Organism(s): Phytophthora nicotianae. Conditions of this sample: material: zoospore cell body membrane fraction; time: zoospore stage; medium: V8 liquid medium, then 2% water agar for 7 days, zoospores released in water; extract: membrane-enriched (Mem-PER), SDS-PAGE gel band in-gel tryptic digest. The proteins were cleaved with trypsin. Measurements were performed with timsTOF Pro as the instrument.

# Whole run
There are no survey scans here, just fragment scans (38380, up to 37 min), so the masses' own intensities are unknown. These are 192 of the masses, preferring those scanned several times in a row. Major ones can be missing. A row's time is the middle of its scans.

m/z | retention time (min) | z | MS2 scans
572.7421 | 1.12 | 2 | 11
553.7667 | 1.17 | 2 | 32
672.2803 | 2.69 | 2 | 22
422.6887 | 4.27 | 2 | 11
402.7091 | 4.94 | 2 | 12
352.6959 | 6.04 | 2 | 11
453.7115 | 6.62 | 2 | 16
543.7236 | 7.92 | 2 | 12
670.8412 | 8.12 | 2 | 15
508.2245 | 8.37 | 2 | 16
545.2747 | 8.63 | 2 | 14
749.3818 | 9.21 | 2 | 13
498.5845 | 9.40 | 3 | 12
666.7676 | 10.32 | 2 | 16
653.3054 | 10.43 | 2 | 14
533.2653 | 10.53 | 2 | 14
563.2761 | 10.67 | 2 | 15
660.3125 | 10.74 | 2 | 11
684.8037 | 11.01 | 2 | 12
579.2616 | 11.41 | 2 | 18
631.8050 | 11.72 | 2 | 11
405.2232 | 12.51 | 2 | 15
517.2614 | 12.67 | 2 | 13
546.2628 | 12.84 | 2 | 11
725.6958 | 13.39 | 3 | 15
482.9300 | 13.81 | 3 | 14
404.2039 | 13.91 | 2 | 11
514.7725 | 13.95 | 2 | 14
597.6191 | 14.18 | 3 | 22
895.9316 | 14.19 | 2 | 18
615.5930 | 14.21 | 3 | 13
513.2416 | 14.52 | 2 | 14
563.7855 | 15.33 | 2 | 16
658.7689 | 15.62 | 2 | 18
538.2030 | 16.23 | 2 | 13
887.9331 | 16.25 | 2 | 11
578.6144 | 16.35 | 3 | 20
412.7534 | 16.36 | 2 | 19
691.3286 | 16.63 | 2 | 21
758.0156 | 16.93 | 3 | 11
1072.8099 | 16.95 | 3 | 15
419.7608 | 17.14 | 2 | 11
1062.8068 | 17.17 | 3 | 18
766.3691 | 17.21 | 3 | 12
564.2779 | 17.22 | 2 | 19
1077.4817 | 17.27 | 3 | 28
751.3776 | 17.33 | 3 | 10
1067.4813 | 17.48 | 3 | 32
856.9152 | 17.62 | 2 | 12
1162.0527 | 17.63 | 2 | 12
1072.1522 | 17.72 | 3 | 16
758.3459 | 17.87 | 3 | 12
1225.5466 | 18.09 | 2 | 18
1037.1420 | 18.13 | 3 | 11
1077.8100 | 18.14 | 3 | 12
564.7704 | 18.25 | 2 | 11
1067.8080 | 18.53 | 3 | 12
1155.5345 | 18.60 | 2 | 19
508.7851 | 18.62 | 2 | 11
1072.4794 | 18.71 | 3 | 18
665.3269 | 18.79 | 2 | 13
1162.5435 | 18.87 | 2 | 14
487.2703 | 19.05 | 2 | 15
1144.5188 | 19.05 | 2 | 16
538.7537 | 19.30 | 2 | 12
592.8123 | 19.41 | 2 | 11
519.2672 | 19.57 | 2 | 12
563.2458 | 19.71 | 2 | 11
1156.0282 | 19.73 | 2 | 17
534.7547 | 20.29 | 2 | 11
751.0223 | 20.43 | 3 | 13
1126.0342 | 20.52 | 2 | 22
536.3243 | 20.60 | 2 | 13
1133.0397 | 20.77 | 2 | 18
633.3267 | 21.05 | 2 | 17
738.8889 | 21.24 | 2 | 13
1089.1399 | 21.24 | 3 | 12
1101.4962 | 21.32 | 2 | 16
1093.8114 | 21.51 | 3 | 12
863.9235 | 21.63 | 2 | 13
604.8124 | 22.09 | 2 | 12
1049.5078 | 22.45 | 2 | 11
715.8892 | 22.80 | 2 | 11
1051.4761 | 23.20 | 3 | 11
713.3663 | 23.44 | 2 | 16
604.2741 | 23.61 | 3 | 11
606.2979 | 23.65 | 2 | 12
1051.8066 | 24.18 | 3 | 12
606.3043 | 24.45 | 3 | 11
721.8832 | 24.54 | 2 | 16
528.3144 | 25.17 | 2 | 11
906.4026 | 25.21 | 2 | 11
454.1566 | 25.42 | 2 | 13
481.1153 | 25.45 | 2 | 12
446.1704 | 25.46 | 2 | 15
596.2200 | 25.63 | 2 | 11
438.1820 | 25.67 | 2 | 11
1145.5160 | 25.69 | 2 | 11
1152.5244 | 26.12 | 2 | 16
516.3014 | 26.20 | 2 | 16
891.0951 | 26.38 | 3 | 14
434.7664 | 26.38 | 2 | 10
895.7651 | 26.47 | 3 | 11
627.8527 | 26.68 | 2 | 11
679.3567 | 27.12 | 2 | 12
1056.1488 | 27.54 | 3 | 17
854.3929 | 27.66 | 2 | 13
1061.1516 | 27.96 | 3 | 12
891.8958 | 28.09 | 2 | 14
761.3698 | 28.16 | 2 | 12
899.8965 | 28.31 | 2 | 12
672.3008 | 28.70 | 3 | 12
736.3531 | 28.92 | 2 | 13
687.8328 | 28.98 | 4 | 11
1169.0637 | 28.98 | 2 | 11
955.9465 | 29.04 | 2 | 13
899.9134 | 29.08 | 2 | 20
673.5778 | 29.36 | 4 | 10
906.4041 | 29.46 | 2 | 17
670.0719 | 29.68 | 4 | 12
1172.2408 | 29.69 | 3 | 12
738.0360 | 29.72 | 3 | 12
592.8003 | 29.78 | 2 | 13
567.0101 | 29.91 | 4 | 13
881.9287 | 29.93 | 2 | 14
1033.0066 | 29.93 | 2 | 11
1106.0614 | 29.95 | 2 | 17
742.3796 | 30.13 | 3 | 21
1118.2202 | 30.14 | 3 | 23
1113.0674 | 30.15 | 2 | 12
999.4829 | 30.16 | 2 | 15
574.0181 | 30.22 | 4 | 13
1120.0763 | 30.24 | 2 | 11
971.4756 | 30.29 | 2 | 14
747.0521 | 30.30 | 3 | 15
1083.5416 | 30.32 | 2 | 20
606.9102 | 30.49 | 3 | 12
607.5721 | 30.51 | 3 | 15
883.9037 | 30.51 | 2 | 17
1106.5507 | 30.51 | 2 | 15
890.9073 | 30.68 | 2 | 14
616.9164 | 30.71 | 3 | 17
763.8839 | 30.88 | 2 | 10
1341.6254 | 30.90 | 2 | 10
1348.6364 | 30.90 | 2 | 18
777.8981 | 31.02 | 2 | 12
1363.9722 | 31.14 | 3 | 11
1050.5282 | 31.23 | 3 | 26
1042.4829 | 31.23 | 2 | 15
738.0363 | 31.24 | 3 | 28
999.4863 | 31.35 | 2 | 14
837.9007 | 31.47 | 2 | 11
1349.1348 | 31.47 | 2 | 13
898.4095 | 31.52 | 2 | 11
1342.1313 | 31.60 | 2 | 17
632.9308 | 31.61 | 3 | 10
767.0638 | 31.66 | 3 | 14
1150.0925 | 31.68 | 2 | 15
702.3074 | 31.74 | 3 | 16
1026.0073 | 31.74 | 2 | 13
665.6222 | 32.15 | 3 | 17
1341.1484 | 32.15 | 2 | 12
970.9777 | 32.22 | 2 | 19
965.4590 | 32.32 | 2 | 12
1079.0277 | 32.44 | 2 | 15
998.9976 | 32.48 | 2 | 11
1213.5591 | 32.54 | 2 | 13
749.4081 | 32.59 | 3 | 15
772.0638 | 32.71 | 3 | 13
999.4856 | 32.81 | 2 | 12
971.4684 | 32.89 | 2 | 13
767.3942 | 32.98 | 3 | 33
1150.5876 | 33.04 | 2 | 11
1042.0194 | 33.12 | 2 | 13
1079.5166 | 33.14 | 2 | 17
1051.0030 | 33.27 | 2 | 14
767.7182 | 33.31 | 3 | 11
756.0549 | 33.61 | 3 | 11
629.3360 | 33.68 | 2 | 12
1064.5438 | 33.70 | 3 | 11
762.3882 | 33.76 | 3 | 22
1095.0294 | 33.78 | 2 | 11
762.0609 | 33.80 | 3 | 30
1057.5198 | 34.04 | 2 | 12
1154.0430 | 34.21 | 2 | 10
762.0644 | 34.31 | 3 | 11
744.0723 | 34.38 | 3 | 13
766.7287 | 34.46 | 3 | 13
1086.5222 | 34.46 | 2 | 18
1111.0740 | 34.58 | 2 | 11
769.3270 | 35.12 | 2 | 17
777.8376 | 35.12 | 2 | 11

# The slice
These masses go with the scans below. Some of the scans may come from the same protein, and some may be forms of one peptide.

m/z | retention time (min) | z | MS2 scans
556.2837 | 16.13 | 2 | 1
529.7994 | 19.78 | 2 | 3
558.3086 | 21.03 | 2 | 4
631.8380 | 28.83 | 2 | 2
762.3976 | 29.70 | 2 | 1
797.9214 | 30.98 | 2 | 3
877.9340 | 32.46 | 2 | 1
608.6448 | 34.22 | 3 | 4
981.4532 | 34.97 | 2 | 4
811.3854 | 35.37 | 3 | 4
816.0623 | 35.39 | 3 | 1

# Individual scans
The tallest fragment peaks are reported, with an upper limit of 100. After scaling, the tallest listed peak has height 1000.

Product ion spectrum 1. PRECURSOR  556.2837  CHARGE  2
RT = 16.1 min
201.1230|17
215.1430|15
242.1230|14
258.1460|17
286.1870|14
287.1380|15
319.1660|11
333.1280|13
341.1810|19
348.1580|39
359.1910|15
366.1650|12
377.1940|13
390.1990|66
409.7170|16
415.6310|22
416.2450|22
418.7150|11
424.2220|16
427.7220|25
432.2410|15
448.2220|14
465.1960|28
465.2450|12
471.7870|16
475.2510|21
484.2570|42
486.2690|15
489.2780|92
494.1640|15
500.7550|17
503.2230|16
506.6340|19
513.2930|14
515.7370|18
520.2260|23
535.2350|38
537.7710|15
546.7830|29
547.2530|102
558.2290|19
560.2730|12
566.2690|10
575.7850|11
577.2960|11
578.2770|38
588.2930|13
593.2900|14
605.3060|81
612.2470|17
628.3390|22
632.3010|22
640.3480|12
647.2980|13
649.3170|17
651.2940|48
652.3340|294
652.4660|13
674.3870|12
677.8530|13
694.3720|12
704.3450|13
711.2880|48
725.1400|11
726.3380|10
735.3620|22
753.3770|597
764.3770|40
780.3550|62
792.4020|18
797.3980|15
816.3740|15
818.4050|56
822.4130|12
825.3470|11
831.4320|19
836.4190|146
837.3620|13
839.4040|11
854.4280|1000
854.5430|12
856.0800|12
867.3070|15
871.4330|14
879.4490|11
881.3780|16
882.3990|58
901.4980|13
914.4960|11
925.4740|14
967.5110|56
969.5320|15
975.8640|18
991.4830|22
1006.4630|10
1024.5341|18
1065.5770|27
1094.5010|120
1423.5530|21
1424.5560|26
Peak annotations: [(319.1660, "y_3+"), (390.1990, "y_4+"), (652.3340, "y_6+"), (753.3770, "y_7+"), (377.1940, "y_7++"), (854.4280, "y_8+"), (427.7220, "y_8++"), (967.5110, "y_9+"), (484.2570, "y_9++"), (1024.5341, "y_10+"), (258.1460, "b_3+"), (359.1910, "b_4+"), (735.3620, "y_7-H2O+"), (836.4190, "y_8-H2O+"), (418.7150, "y_8-H2O++"), (475.2510, "y_9-H2O++"), (341.1810, "b_4-H2O+"), (348.1580, "internal-TTY-H2O"), (366.1650, "internal-TTY")]
Sequence: SGITTYVADGK
Confidence: 0.99
Source protein: Uncharacterized protein (AM587_10004340, A0A0W8CW84)

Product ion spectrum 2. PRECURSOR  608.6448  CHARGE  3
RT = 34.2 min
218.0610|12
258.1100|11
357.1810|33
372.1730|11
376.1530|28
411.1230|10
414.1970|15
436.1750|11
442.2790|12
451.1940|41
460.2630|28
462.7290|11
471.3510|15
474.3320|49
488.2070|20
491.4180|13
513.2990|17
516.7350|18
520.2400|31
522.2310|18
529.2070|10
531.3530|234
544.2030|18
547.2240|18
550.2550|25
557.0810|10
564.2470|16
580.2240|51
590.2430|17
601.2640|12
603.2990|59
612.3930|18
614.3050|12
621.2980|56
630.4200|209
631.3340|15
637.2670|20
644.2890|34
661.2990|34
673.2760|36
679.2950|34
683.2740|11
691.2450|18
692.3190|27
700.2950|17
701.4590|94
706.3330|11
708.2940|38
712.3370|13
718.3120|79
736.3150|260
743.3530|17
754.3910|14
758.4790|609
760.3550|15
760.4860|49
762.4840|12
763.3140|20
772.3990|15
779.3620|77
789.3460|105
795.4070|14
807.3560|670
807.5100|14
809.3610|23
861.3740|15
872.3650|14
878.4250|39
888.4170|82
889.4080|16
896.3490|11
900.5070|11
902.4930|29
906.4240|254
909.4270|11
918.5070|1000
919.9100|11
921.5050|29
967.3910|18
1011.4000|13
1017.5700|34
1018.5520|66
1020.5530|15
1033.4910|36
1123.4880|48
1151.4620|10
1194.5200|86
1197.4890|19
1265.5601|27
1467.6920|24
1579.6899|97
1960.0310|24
Peak annotations: [(474.3320, "y_4+"), (531.3530, "y_5+"), (630.4200, "y_6+"), (701.4590, "y_7+"), (758.4790, "y_8+"), (918.5070, "y_9+"), (1017.5700, "y_10+"), (357.1810, "b_3+"), (520.2400, "b_4+"), (621.2980, "b_5+"), (736.3150, "b_6+"), (807.3560, "b_7+"), (906.4240, "b_8+"), (1123.4880, "b_10+"), (1194.5200, "b_11+"), (900.5070, "y_9-H2O+"), (718.3120, "b_6-H2O+"), (789.3460, "b_7-H2O+"), (888.4170, "b_8-H2O+"), (889.4080, "b_8-NH3+"), (779.3620, "a_7+"), (878.4250, "a_8+"), (218.0610, "internal-C[Carbamidomethyl]G"), (258.1100, "internal-QE")]
Sequence: VQEYTDAVC[Carbamidomethyl]GAVGTLLK
Confidence: 0.99
Source protein: Uncharacterized protein (AM587_10004340, A0A0W8CW84)

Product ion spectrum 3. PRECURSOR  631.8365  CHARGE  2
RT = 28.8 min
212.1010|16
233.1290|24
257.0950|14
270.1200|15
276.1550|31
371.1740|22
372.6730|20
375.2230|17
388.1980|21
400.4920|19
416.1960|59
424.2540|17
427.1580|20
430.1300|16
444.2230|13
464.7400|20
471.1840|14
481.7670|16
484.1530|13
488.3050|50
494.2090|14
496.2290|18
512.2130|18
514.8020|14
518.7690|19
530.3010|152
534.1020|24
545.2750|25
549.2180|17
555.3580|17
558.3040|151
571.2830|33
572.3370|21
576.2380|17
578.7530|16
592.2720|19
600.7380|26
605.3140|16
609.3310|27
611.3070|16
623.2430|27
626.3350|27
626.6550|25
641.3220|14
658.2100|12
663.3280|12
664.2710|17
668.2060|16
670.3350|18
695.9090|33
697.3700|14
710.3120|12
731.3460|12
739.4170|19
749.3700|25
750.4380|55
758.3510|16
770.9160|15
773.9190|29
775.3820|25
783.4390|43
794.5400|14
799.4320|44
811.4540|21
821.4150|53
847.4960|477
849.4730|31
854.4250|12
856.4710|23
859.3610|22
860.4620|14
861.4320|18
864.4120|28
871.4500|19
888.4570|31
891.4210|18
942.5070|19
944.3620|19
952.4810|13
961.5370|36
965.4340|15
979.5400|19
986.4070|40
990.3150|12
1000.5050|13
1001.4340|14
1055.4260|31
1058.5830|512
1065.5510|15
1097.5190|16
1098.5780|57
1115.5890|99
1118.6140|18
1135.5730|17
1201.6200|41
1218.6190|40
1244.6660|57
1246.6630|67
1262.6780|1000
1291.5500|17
Peak annotations: [(276.1550, "y_2+"), (375.2230, "y_3+"), (488.3050, "y_4+"), (750.4380, "y_6+"), (847.4960, "y_7+"), (424.2540, "y_7++"), (961.5370, "y_8+"), (1058.5830, "y_9+"), (1115.5890, "y_10+"), (558.3040, "y_10++"), (416.1960, "b_4+"), (775.3820, "b_7+"), (888.4570, "b_8+"), (758.3510, "b_7-NH3+"), (871.4500, "b_8-NH3+"), (1098.5780, "b_10-H2O+"), (388.1980, "a_4+"), (860.4620, "a_8+"), (1262.6780, "precursor+"), (571.2830, "internal-PNPYV")]
Sequence: FGPNPYVIVEK
Confidence: 0.90
Source protein: Uncharacterized protein (AM587_10004340, A0A0W8CW84)

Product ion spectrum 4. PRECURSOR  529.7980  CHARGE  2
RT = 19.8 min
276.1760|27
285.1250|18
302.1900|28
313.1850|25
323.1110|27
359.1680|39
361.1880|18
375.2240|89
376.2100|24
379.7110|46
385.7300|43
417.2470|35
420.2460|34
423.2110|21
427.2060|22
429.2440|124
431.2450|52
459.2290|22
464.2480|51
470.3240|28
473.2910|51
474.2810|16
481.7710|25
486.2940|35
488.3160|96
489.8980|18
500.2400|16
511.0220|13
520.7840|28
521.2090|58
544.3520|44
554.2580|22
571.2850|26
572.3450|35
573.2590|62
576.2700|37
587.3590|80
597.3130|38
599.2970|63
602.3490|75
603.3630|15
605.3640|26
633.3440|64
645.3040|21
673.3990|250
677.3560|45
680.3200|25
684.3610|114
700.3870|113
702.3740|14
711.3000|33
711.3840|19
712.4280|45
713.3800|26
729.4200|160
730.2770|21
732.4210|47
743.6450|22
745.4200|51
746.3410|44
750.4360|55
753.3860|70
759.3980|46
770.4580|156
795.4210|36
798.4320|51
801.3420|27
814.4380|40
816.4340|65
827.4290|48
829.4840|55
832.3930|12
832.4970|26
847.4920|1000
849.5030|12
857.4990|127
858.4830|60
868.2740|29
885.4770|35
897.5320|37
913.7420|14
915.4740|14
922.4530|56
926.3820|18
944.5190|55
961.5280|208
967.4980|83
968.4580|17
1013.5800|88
Relative to scan 3, this peptide measures about 204.08 Da lighter. The peaks in common include that scan's y_3+, y_4+, y_6+, y_7+ and y_8+.
Peak annotations: [(375.2240, "y_3+"), (488.3160, "y_4+"), (750.4360, "y_6+"), (847.4920, "y_7+"), (961.5280, "y_8+"), (571.2850, "b_5+"), (684.3610, "b_6+"), (732.4210, "y_6-H2O+"), (829.4840, "y_7-H2O+"), (944.5190, "y_8-NH3+"), (554.2580, "b_5-NH3+"), (520.7840, "precursor-H2O++"), (572.3450, "internal-PYVIV")]
Sequence: PNPYVIVEK
Confidence: 0.95
Source protein: Uncharacterized protein (AM587_10004340, A0A0W8CW84)

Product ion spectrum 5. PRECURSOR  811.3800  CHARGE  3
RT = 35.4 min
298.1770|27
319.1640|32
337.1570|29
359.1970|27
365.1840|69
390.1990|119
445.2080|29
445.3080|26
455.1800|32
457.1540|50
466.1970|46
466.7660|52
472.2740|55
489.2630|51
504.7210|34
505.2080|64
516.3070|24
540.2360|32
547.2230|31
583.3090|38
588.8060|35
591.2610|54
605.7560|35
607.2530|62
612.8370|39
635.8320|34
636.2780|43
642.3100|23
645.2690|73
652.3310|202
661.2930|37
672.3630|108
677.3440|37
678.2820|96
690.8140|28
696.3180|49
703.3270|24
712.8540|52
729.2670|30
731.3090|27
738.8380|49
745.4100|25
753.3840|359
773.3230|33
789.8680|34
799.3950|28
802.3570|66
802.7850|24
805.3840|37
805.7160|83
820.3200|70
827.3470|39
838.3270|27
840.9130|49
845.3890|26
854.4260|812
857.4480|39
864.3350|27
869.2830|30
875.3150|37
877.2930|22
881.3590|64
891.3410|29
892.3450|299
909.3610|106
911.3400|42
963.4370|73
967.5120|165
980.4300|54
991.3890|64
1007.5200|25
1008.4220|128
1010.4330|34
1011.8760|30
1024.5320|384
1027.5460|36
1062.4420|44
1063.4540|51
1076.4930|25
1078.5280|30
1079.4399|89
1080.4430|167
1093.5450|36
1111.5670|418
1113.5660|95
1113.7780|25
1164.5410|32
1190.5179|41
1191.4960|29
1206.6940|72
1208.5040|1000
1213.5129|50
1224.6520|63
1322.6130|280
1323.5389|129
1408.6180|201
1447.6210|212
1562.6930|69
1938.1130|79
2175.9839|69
Compared with scan 1, the neutral mass is about 1320.57 Da heavier. The peaks in common include that scan's y_3+, y_4+, y_6+, y_7+, y_8+, y_9+ and y_10+.
Peak annotations: [(319.1640, "y_3+"), (390.1990, "y_4+"), (489.2630, "y_5+"), (652.3310, "y_6+"), (753.3840, "y_7+"), (854.4260, "y_8+"), (967.5120, "y_9+"), (1024.5320, "y_10+"), (1111.5670, "y_11+"), (1224.6520, "y_12+"), (612.8370, "y_12++"), (677.3440, "y_13++"), (712.8540, "y_14++"), (678.2820, "b_6+"), (838.3270, "b_7+"), (909.3610, "b_8+"), (1008.4220, "b_9+"), (1079.4399, "b_10+"), (1208.5040, "b_11+"), (1408.6180, "b_13+"), (1007.5200, "y_10-NH3+"), (1093.5450, "y_11-H2O+"), (547.2230, "b_5-NH3+"), (820.3200, "b_7-H2O+"), (891.3410, "b_8-H2O+"), (991.3890, "b_9-NH3+"), (1062.4420, "b_10-NH3+"), (1191.4960, "b_11-NH3+"), (1447.6210, "b_14-H2O+"), (337.1570, "a_3+"), (881.3590, "a_8+"), (980.4300, "a_9+"), (805.3840, "precursor-H2O+++"), (805.7160, "precursor-NH3+++"), (1063.4540, "b_10-NH3+ isotope")]
Sequence: YNSAQNC[Carbamidomethyl]AVAELSGITTYVADGK
Confidence: 0.99
Source protein: Uncharacterized protein (AM587_10004340, A0A0W8CW84)

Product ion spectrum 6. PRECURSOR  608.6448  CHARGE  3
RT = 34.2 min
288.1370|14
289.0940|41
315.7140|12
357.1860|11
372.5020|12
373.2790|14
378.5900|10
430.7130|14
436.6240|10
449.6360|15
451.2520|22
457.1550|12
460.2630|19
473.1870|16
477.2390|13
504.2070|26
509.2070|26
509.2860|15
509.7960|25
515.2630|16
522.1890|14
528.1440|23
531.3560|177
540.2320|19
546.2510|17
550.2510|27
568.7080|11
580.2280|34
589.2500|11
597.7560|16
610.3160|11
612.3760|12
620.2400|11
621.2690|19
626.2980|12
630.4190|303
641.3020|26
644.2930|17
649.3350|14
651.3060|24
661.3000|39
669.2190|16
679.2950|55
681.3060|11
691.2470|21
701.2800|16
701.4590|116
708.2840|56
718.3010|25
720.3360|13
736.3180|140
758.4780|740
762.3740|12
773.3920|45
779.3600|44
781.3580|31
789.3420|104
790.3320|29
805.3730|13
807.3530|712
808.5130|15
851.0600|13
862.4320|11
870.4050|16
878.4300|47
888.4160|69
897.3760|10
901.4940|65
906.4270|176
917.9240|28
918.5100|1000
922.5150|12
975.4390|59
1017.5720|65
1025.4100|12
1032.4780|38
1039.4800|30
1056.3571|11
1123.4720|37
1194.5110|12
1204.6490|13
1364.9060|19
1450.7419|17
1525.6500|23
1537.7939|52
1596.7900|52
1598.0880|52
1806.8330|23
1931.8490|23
The same precursor as scan 2 and at about the same time. Recurring here: scan 2's b_10+, b_11+, y_5+, y_6+, y_7+, y_8+, y_9+ and y_10+.
Peak annotations: [(373.2790, "y_3+"), (531.3560, "y_5+"), (630.4190, "y_6+"), (315.7140, "y_6++"), (701.4590, "y_7+"), (758.4780, "y_8+"), (918.5100, "y_9+"), (1017.5720, "y_10+"), (509.2860, "y_10++"), (1596.7900, "y_15+"), (736.3180, "b_6+"), (807.3530, "b_7+"), (906.4270, "b_8+"), (1123.4720, "b_10+"), (1194.5110, "b_11+"), (901.4940, "y_9-NH3+"), (451.2520, "y_9-NH3++"), (1450.7419, "y_14-NH3+"), (718.3010, "b_6-H2O+"), (789.3420, "b_7-H2O+"), (790.3320, "b_7-NH3+"), (888.4160, "b_8-H2O+"), (779.3600, "a_7+"), (878.4300, "a_8+")]
Sequence: VQEYTDAVC[Carbamidomethyl]GAVGTLLK
Confidence: 0.99
Source protein: Uncharacterized protein (AM587_10004340, A0A0W8CW84)

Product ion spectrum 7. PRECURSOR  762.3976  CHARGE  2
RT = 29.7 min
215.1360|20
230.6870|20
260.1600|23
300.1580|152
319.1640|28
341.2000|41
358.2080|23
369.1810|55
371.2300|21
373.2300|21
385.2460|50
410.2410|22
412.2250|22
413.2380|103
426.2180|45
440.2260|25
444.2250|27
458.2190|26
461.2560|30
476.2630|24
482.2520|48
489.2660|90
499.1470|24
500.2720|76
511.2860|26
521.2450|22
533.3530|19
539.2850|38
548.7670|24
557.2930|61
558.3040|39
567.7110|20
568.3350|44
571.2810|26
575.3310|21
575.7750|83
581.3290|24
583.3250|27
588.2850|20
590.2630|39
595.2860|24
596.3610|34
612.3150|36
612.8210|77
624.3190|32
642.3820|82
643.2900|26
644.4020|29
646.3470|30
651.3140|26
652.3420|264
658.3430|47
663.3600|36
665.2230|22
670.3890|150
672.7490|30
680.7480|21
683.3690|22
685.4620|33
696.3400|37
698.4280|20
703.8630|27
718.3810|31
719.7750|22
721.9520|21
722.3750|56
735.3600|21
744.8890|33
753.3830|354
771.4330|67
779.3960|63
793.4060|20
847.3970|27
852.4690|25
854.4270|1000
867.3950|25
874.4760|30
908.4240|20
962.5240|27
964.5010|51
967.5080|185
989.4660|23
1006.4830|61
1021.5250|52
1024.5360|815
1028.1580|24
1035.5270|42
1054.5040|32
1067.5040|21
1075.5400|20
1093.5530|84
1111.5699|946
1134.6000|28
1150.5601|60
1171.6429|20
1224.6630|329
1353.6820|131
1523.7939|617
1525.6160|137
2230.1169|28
Against scan 1, this peptide measures about 412.23 Da heavier. Recurring here: that scan's y_3+, y_6+, y_7+, y_8+, y_9+ and y_10+. Shifted by that mass: scan 1's b_3+ to 670.3890 (b_7+ here), b_4+ to 771.4330 (b_8+ here).
Peak annotations: [(319.1640, "y_3+"), (489.2660, "y_5+"), (652.3420, "y_6+"), (753.3830, "y_7+"), (854.4270, "y_8+"), (967.5080, "y_9+"), (1024.5360, "y_10+"), (1111.5699, "y_11+"), (1224.6630, "y_12+"), (612.8210, "y_12++"), (1353.6820, "y_13+"), (300.1580, "b_3+"), (413.2380, "b_4+"), (500.2720, "b_5+"), (557.2930, "b_6+"), (670.3890, "b_7+"), (771.4330, "b_8+"), (1035.5270, "b_10+"), (1134.6000, "b_11+"), (735.3600, "y_7-H2O+"), (1093.5530, "y_11-H2O+"), (703.8630, "y_14-H2O++"), (482.2520, "b_5-H2O+"), (539.2850, "b_6-H2O+"), (385.2460, "a_4+"), (642.3820, "a_7+"), (1523.7939, "precursor+"), (371.2300, "internal-LSGI")]
Sequence: VAELSGITTYVADGK
Confidence: 0.99
Source protein: Uncharacterized protein (AM587_10004340, A0A0W8CW84)

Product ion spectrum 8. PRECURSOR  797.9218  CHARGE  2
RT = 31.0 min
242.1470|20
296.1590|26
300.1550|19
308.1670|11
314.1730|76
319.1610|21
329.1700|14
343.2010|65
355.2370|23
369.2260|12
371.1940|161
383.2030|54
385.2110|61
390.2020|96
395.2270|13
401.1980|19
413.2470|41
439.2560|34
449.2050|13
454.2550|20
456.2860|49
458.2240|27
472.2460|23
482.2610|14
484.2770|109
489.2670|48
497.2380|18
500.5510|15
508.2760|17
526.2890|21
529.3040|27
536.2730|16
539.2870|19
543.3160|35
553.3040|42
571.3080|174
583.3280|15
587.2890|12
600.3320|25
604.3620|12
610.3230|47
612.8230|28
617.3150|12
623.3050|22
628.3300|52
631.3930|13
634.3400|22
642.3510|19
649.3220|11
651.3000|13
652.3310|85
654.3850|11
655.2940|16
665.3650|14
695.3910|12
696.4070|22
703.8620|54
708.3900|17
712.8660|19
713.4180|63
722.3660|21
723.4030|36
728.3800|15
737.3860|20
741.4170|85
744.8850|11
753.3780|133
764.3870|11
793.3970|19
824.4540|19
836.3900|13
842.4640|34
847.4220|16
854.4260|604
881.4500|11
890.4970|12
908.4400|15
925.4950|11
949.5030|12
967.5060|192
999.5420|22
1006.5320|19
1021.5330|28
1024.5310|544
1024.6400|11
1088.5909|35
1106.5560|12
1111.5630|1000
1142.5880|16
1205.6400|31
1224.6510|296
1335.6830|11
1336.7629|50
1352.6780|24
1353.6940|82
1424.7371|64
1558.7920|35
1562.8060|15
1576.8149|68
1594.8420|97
Relative to scan 7, the neutral mass is about 71.05 Da heavier. The peaks in common include scan 7's y_7+, y_8+, y_9+, y_10+, y_11+, y_12+, y_12++ and y_13+. Moved by the same mass: scan 7's b_4+ to 484.2770 (b_5+ here), b_5+ to 571.3080 (b_6+ here), b_6+ to 628.3300 (b_7+ here), b_8+ to 842.4640 (b_9+ here), b_11+ to 1205.6400 (b_12+ here).
Peak annotations: [(319.1610, "y_3+"), (390.2020, "y_4+"), (489.2670, "y_5+"), (652.3310, "y_6+"), (753.3780, "y_7+"), (854.4260, "y_8+"), (967.5060, "y_9+"), (1024.5310, "y_10+"), (1111.5630, "y_11+"), (1224.6510, "y_12+"), (612.8230, "y_12++"), (1353.6940, "y_13+"), (1424.7371, "y_14+"), (712.8660, "y_14++"), (242.1470, "b_3+"), (371.1940, "b_4+"), (484.2770, "b_5+"), (571.3080, "b_6+"), (628.3300, "b_7+"), (741.4170, "b_8+"), (842.4640, "b_9+"), (1205.6400, "b_12+"), (472.2460, "y_5-NH3+"), (949.5030, "y_9-H2O+"), (1006.5320, "y_10-H2O+"), (1335.6830, "y_13-H2O+"), (703.8620, "y_14-H2O++"), (553.3040, "b_6-H2O+"), (610.3230, "b_7-H2O+"), (723.4030, "b_8-H2O+"), (824.4540, "b_9-H2O+"), (925.4950, "b_10-H2O+"), (543.3160, "a_6+"), (600.3320, "a_7+"), (713.4180, "a_8+"), (1594.8420, "precursor+"), (296.1590, "internal-AEL-H2O"), (300.1550, "internal-VAE"), (314.1730, "internal-AEL"), (449.2050, "internal-YVAD")]
Sequence: AVAELSGITTYVADGK
Confidence: 0.99
Source protein: Uncharacterized protein (AM587_10004340, A0A0W8CW84)

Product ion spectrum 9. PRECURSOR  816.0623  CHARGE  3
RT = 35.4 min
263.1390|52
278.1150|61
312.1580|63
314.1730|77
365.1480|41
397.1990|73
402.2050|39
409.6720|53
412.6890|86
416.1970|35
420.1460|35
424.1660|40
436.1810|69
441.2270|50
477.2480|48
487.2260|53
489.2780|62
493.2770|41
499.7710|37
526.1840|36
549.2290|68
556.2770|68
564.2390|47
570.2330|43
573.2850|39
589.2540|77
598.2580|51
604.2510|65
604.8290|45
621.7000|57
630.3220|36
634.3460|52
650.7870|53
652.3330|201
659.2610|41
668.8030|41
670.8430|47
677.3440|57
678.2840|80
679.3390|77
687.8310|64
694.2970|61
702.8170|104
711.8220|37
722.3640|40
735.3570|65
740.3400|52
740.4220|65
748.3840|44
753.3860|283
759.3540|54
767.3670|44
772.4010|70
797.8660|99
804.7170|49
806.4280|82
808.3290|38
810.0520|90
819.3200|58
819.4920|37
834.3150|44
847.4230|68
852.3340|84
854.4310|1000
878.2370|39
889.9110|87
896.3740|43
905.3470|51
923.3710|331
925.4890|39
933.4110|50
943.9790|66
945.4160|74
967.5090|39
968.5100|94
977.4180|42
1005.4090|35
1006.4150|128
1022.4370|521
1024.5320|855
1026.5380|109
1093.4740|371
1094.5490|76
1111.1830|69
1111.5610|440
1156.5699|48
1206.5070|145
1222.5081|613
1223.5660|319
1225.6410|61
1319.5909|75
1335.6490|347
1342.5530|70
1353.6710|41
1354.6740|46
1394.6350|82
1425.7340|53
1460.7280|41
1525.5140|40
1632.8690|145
Against scan 5, the neutral mass is about 14.05 Da heavier. Recurring here: that scan's b_6+, y_6+, y_7+, y_8+, y_9+, y_10+, y_11+ and y_13++. Moved by the same mass: scan 5's b_10+ to 1093.4740.
Peak annotations: [(652.3330, "y_6+"), (753.3860, "y_7+"), (854.4310, "y_8+"), (967.5090, "y_9+"), (1024.5320, "y_10+"), (1111.5610, "y_11+"), (556.2770, "y_11++"), (1353.6710, "y_13+"), (677.3440, "y_13++"), (278.1150, "b_2+"), (365.1480, "b_3+"), (436.1810, "b_4+"), (564.2390, "b_5+"), (678.2840, "b_6+"), (852.3340, "b_7+"), (923.3710, "b_8+"), (1022.4370, "b_9+"), (1093.4740, "b_10+"), (1222.5081, "b_11+"), (735.3570, "y_7-H2O+"), (1094.5490, "y_11-NH3+"), (834.3150, "b_7-H2O+"), (905.3470, "b_8-H2O+"), (1005.4090, "b_9-NH3+"), (810.0520, "precursor-H2O+++"), (263.1390, "internal-YV"), (314.1730, "internal-AEL"), (416.1970, "internal-C[Propionamide]AVA"), (1354.6740, "y_13+ isotope")]
Sequence: YNSAQNC[Propionamide]AVAELSGITTYVADGK
Confidence: 0.90
Source protein: Uncharacterized protein (AM587_10004340, A0A0W8CW84)

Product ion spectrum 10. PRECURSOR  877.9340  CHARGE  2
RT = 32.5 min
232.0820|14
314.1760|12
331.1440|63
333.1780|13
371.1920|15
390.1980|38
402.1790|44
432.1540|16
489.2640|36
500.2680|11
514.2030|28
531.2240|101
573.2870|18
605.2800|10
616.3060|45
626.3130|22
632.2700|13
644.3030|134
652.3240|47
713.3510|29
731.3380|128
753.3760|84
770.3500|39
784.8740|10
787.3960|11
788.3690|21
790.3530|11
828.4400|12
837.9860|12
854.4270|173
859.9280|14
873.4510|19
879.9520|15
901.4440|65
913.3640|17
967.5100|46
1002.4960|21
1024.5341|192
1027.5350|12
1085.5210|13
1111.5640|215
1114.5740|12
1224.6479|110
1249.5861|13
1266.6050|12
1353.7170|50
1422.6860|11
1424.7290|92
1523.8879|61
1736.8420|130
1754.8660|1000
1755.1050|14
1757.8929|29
Compared with scan 8, the neutral mass is about 160.02 Da heavier. The peaks in common include that scan's y_6+, y_7+, y_8+, y_9+, y_10+, y_11+, y_12+ and y_14+. Moved by the same mass: scan 8's b_3+ to 402.1790 (b_4+ here), b_4+ to 531.2240 (b_5+ here), b_5+ to 644.3030 (b_6+ here), b_6+ to 731.3380 (b_7+ here), b_7+ to 788.3690 (b_8+ here).
Peak annotations: [(390.1980, "y_4+"), (489.2640, "y_5+"), (652.3240, "y_6+"), (753.3760, "y_7+"), (854.4270, "y_8+"), (967.5100, "y_9+"), (1024.5341, "y_10+"), (1111.5640, "y_11+"), (1224.6479, "y_12+"), (1424.7290, "y_14+"), (331.1440, "b_3+"), (402.1790, "b_4+"), (531.2240, "b_5+"), (644.3030, "b_6+"), (731.3380, "b_7+"), (788.3690, "b_8+"), (901.4440, "b_9+"), (1002.4960, "b_10+"), (1266.6050, "b_12+"), (770.3500, "b_8-H2O+"), (1085.5210, "b_11-H2O+"), (873.4510, "a_9+"), (1754.8660, "precursor+"), (371.1920, "internal-AVAE")]
Sequence: C[Carbamidomethyl]AVAELSGITTYVADGK
Confidence: 0.99
Source protein: Uncharacterized protein (AM587_10004340, A0A0W8CW84)

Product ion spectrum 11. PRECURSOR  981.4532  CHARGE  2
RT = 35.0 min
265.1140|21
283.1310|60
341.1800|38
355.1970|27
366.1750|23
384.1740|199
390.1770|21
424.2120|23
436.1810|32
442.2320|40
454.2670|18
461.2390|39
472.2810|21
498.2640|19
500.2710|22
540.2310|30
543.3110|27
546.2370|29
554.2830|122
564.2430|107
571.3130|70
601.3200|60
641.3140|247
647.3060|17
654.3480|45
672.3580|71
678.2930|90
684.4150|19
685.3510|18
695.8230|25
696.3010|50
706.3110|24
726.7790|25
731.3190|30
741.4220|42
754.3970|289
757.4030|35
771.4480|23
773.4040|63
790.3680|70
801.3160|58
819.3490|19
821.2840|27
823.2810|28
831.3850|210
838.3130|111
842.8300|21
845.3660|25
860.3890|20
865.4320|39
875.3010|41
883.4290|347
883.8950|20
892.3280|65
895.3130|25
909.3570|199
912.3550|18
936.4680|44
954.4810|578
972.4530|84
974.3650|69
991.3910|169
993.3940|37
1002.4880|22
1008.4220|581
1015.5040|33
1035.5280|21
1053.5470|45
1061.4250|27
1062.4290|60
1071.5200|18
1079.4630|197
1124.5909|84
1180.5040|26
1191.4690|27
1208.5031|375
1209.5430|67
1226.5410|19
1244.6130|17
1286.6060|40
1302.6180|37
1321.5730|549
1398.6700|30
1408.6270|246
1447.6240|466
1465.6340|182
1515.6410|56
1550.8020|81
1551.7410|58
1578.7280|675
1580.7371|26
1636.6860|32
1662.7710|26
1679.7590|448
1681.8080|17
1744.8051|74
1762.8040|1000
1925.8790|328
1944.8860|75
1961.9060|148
Compared with scan 5, this peptide measures about 470.23 Da lighter. Shared peaks include scan 5's b_6+, b_7+, b_8+, b_9+, b_10+, b_11+ and b_13+.
Peak annotations: [(283.1310, "y_2+"), (384.1740, "y_3+"), (554.2830, "y_5+"), (641.3140, "y_6+"), (754.3970, "y_7+"), (883.4290, "y_8+"), (954.4810, "y_9+"), (1053.5470, "y_10+"), (1124.5909, "y_11+"), (1398.6700, "y_13+"), (436.1810, "b_4+"), (564.2430, "b_5+"), (678.2930, "b_6+"), (838.3130, "b_7+"), (909.3570, "b_8+"), (1008.4220, "b_9+"), (1079.4630, "b_10+"), (1208.5031, "b_11+"), (1321.5730, "b_12+"), (1408.6270, "b_13+"), (1465.6340, "b_14+"), (1578.7280, "b_15+"), (1679.7590, "b_16+"), (265.1140, "y_2-H2O+"), (865.4320, "y_8-H2O+"), (936.4680, "y_9-H2O+"), (1035.5280, "y_10-H2O+"), (1580.7371, "y_15-NH3+"), (546.2370, "b_5-H2O+"), (821.2840, "b_7-NH3+"), (892.3280, "b_8-NH3+"), (991.3910, "b_9-NH3+"), (1062.4290, "b_10-NH3+"), (1191.4690, "b_11-NH3+"), (1447.6240, "b_14-H2O+"), (1662.7710, "b_16-NH3+"), (1762.8040, "b_17-H2O+"), (1180.5040, "a_11+"), (972.4530, "precursor-H2O++"), (1961.9060, "precursor+")]
Sequence: YNSAQNC[Carbamidomethyl]AVAELSGITTY
Confidence: 0.99
Source protein: Uncharacterized protein (AM587_10004340, A0A0W8CW84)

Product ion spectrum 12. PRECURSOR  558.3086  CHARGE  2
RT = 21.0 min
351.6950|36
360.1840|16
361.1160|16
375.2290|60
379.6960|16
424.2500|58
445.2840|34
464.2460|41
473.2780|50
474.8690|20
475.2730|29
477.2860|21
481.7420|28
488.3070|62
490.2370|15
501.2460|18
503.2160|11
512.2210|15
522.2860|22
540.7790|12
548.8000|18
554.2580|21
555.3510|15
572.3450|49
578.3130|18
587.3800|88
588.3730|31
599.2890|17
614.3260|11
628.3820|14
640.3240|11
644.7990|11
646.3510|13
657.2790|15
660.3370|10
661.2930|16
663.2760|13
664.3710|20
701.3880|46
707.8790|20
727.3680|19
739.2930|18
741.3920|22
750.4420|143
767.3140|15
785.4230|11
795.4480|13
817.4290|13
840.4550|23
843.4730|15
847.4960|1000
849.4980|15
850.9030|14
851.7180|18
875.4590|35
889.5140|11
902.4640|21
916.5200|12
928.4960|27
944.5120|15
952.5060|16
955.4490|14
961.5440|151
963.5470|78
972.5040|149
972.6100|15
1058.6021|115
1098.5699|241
Relative to scan 4, the neutral mass is about 57.02 Da heavier. Shared peaks include scan 4's y_3+, y_4+, y_6+, y_7+ and y_8+. Shifted by that mass: scan 4's b_6+ to 741.3920 (b_7+ here).
Peak annotations: [(375.2290, "y_3+"), (488.3070, "y_4+"), (587.3800, "y_5+"), (750.4420, "y_6+"), (847.4960, "y_7+"), (424.2500, "y_7++"), (961.5440, "y_8+"), (1058.6021, "y_9+"), (741.3920, "b_7+"), (840.4550, "b_8+"), (944.5120, "y_8-NH3+"), (512.2210, "b_5-NH3+"), (473.2780, "internal-PYVI"), (572.3450, "internal-PYVIV"), (701.3880, "internal-PYVIVE")]
Sequence: GPNPYVIVEK
Confidence: 0.99
Source protein: Uncharacterized protein (AM587_10004340, A0A0W8CW84)

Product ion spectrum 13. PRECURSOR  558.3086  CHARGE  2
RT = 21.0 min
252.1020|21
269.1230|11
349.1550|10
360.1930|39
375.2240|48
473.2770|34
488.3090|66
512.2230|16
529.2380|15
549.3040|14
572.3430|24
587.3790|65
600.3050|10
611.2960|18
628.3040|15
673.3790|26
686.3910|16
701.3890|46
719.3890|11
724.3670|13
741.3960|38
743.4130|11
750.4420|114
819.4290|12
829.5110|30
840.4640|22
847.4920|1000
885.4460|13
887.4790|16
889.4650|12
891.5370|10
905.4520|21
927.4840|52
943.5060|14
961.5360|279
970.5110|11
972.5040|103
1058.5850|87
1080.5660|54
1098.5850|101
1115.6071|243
The same precursor as scan 12 and at about the same time. Recurring here: that scan's b_8+, y_3+, y_4+, y_5+, y_6+, y_7+, y_8+ and y_9+.
Peak annotations: [(375.2240, "y_3+"), (488.3090, "y_4+"), (587.3790, "y_5+"), (750.4420, "y_6+"), (847.4920, "y_7+"), (961.5360, "y_8+"), (1058.5850, "y_9+"), (269.1230, "b_3+"), (529.2380, "b_5+"), (628.3040, "b_6+"), (741.3960, "b_7+"), (840.4640, "b_8+"), (252.1020, "b_3-NH3+"), (349.1550, "b_4-NH3+"), (512.2230, "b_5-NH3+"), (724.3670, "b_7-NH3+"), (549.3040, "precursor-H2O++"), (1115.6071, "precursor+"), (360.1930, "internal-PYV"), (473.2770, "internal-PYVI"), (572.3430, "internal-PYVIV"), (701.3890, "internal-PYVIVE")]
Sequence: GPNPYVIVEK
Confidence: 0.99
Source protein: Uncharacterized protein (AM587_10004340, A0A0W8CW84)

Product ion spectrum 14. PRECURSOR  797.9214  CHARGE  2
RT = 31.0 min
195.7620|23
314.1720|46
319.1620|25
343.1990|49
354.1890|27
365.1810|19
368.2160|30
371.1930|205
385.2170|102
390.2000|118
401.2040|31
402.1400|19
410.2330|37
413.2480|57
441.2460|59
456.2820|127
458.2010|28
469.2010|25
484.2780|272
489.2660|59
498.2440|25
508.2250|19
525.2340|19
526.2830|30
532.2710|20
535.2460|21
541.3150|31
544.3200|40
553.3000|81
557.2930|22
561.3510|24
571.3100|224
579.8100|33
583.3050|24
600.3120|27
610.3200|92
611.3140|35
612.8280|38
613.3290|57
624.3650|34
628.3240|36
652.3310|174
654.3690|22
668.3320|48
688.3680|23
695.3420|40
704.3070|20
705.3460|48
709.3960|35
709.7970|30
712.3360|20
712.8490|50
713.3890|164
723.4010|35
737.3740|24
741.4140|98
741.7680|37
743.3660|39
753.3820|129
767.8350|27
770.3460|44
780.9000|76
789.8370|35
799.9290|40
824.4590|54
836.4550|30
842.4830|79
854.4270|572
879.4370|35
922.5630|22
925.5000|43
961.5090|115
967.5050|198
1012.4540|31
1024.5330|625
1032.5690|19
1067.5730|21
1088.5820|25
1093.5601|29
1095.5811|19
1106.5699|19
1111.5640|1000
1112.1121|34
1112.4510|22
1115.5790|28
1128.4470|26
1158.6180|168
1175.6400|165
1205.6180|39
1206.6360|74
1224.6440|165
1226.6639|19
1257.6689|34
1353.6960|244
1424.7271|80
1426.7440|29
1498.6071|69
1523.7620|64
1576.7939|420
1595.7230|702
Same precursor as scan 8 and at about the same time. The peaks in common include scan 8's y_8+, y_9+, y_10+, y_11+, y_12+, y_12++, y_13+ and y_14+.
Peak annotations: [(319.1620, "y_3+"), (390.2000, "y_4+"), (489.2660, "y_5+"), (652.3310, "y_6+"), (753.3820, "y_7+"), (854.4270, "y_8+"), (967.5050, "y_9+"), (1024.5330, "y_10+"), (1111.5640, "y_11+"), (1224.6440, "y_12+"), (612.8280, "y_12++"), (1353.6960, "y_13+"), (1424.7271, "y_14+"), (371.1930, "b_4+"), (484.2780, "b_5+"), (571.3100, "b_6+"), (628.3240, "b_7+"), (741.4140, "b_8+"), (1106.5699, "b_11+"), (1093.5601, "y_11-H2O+"), (1206.6360, "y_12-H2O+"), (553.3000, "b_6-H2O+"), (610.3200, "b_7-H2O+"), (723.4010, "b_8-H2O+"), (824.4590, "b_9-H2O+"), (925.5000, "b_10-H2O+"), (343.1990, "a_4+"), (456.2820, "a_5+"), (314.1720, "internal-AEL"), (401.2040, "internal-AELS"), (613.3290, "y_12++ isotope")]
Sequence: AVAELSGITTYVADGK
Confidence: 0.99
Source protein: Uncharacterized protein (AM587_10004340, A0A0W8CW84)

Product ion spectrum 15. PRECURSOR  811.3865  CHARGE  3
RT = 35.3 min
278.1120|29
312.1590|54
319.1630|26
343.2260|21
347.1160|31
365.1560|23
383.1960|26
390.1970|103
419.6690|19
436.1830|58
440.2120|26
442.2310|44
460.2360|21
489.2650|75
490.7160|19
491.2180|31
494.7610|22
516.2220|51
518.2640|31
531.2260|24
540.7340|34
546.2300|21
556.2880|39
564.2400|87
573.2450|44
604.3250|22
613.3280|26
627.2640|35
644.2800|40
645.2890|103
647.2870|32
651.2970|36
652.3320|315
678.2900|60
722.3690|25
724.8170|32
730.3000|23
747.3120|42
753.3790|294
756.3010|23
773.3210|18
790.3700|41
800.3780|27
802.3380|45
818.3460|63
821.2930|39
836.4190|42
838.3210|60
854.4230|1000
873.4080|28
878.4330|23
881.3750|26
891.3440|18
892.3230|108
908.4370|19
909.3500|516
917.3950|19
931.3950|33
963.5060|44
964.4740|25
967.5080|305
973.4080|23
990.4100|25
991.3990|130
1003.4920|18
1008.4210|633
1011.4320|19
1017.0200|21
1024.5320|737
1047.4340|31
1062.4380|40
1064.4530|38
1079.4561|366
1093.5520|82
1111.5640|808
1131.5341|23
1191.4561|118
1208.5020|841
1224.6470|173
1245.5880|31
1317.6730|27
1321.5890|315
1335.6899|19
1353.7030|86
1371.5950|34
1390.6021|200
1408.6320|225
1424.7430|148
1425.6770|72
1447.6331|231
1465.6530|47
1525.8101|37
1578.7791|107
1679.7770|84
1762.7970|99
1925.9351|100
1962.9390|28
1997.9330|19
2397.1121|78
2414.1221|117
The same precursor as scan 5 and at about the same time. Recurring here: scan 5's y_5+, y_6+, y_7+, y_8+, y_9+, y_10+, y_11+ and y_12+.
Peak annotations: [(319.1630, "y_3+"), (390.1970, "y_4+"), (489.2650, "y_5+"), (652.3320, "y_6+"), (753.3790, "y_7+"), (854.4230, "y_8+"), (967.5080, "y_9+"), (1024.5320, "y_10+"), (1111.5640, "y_11+"), (556.2880, "y_11++"), (1224.6470, "y_12+"), (1353.7030, "y_13+"), (1424.7430, "y_14+"), (278.1120, "b_2+"), (436.1830, "b_4+"), (564.2400, "b_5+"), (678.2900, "b_6+"), (838.3210, "b_7+"), (909.3500, "b_8+"), (1008.4210, "b_9+"), (1079.4561, "b_10+"), (1208.5020, "b_11+"), (1321.5890, "b_12+"), (1408.6320, "b_13+"), (1465.6530, "b_14+"), (1679.7770, "b_16+"), (836.4190, "y_8-H2O+"), (1093.5520, "y_11-H2O+"), (604.3250, "y_12-NH3++"), (1335.6899, "y_13-H2O+"), (546.2300, "b_5-H2O+"), (821.2930, "b_7-NH3+"), (891.3440, "b_8-H2O+"), (892.3230, "b_8-NH3+"), (990.4100, "b_9-H2O+"), (991.3990, "b_9-NH3+"), (1062.4380, "b_10-NH3+"), (1191.4561, "b_11-NH3+"), (1390.6021, "b_13-H2O+"), (1447.6331, "b_14-H2O+"), (1762.7970, "b_17-H2O+")]
Sequence: YNSAQNC[Carbamidomethyl]AVAELSGITTYVADGK
Confidence: 0.99
Source protein: Uncharacterized protein (AM587_10004340, A0A0W8CW84)

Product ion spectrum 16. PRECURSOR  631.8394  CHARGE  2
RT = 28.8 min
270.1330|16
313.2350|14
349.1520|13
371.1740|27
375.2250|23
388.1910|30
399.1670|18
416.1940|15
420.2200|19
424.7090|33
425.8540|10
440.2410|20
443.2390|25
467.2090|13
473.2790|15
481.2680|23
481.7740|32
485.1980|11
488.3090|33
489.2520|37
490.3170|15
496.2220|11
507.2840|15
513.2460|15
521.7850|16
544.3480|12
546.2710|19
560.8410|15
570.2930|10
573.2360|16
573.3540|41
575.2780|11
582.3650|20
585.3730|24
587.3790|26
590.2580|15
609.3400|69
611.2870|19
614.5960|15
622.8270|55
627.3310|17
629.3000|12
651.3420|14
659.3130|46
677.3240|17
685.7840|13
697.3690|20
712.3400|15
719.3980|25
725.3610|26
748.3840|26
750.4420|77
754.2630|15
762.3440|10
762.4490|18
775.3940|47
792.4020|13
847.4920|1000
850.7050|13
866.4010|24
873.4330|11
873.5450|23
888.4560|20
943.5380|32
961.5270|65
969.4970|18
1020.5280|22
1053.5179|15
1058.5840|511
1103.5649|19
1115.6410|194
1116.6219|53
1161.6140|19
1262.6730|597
The same precursor as scan 3 and at about the same time. The peaks in common include scan 3's b_4+, b_8+, y_3+, y_4+, y_6+, y_7+, y_8+ and y_9+.
Peak annotations: [(375.2250, "y_3+"), (488.3090, "y_4+"), (587.3790, "y_5+"), (750.4420, "y_6+"), (847.4920, "y_7+"), (961.5270, "y_8+"), (481.2680, "y_8++"), (1058.5840, "y_9+"), (416.1940, "b_4+"), (513.2460, "b_5+"), (888.4560, "b_8+"), (943.5380, "y_8-H2O+"), (399.1670, "b_4-NH3+"), (496.2220, "b_5-NH3+"), (622.8270, "precursor-H2O++"), (1262.6730, "precursor+"), (473.2790, "internal-PYVI")]
Sequence: FGPNPYVIVEK
Confidence: 0.99
Source protein: Uncharacterized protein (AM587_10004340, A0A0W8CW84)

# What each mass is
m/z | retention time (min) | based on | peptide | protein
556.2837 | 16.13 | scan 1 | SGITTYVADGK | Uncharacterized protein (A0A0W8CW84)
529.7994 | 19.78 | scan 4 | PNPYVIVEK | Uncharacterized protein (A0A0W8CW84)
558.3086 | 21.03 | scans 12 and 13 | GPNPYVIVEK | Uncharacterized protein (A0A0W8CW84)
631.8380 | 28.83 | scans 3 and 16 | FGPNPYVIVEK | Uncharacterized protein (A0A0W8CW84)
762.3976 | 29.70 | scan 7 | VAELSGITTYVADGK | Uncharacterized protein (A0A0W8CW84)
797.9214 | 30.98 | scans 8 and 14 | AVAELSGITTYVADGK | Uncharacterized protein (A0A0W8CW84)
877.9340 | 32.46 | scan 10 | C[Carbamidomethyl]AVAELSGITTYVADGK | Uncharacterized protein (A0A0W8CW84)
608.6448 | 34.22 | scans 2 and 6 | VQEYTDAVC[Carbamidomethyl]GAVGTLLK | Uncharacterized protein (A0A0W8CW84)
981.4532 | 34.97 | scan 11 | YNSAQNC[Carbamidomethyl]AVAELSGITTY | Uncharacterized protein (A0A0W8CW84)
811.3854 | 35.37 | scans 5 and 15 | YNSAQNC[Carbamidomethyl]AVAELSGITTYVADGK | Uncharacterized protein (A0A0W8CW84)
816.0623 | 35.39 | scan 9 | YNSAQNC[Propionamide]AVAELSGITTYVADGK | Uncharacterized protein (A0A0W8CW84)

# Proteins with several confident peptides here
- Scans 1, 2, 3, 4, 5, 6, 7, 8, 9, 10, 11, 12, 13, 14, 15 and 16: 10 peptides of Uncharacterized protein (AM587_10004340, A0A0W8CW84). These scans cover residues 2694-2727 and 2749-2765 of its 3014 residues.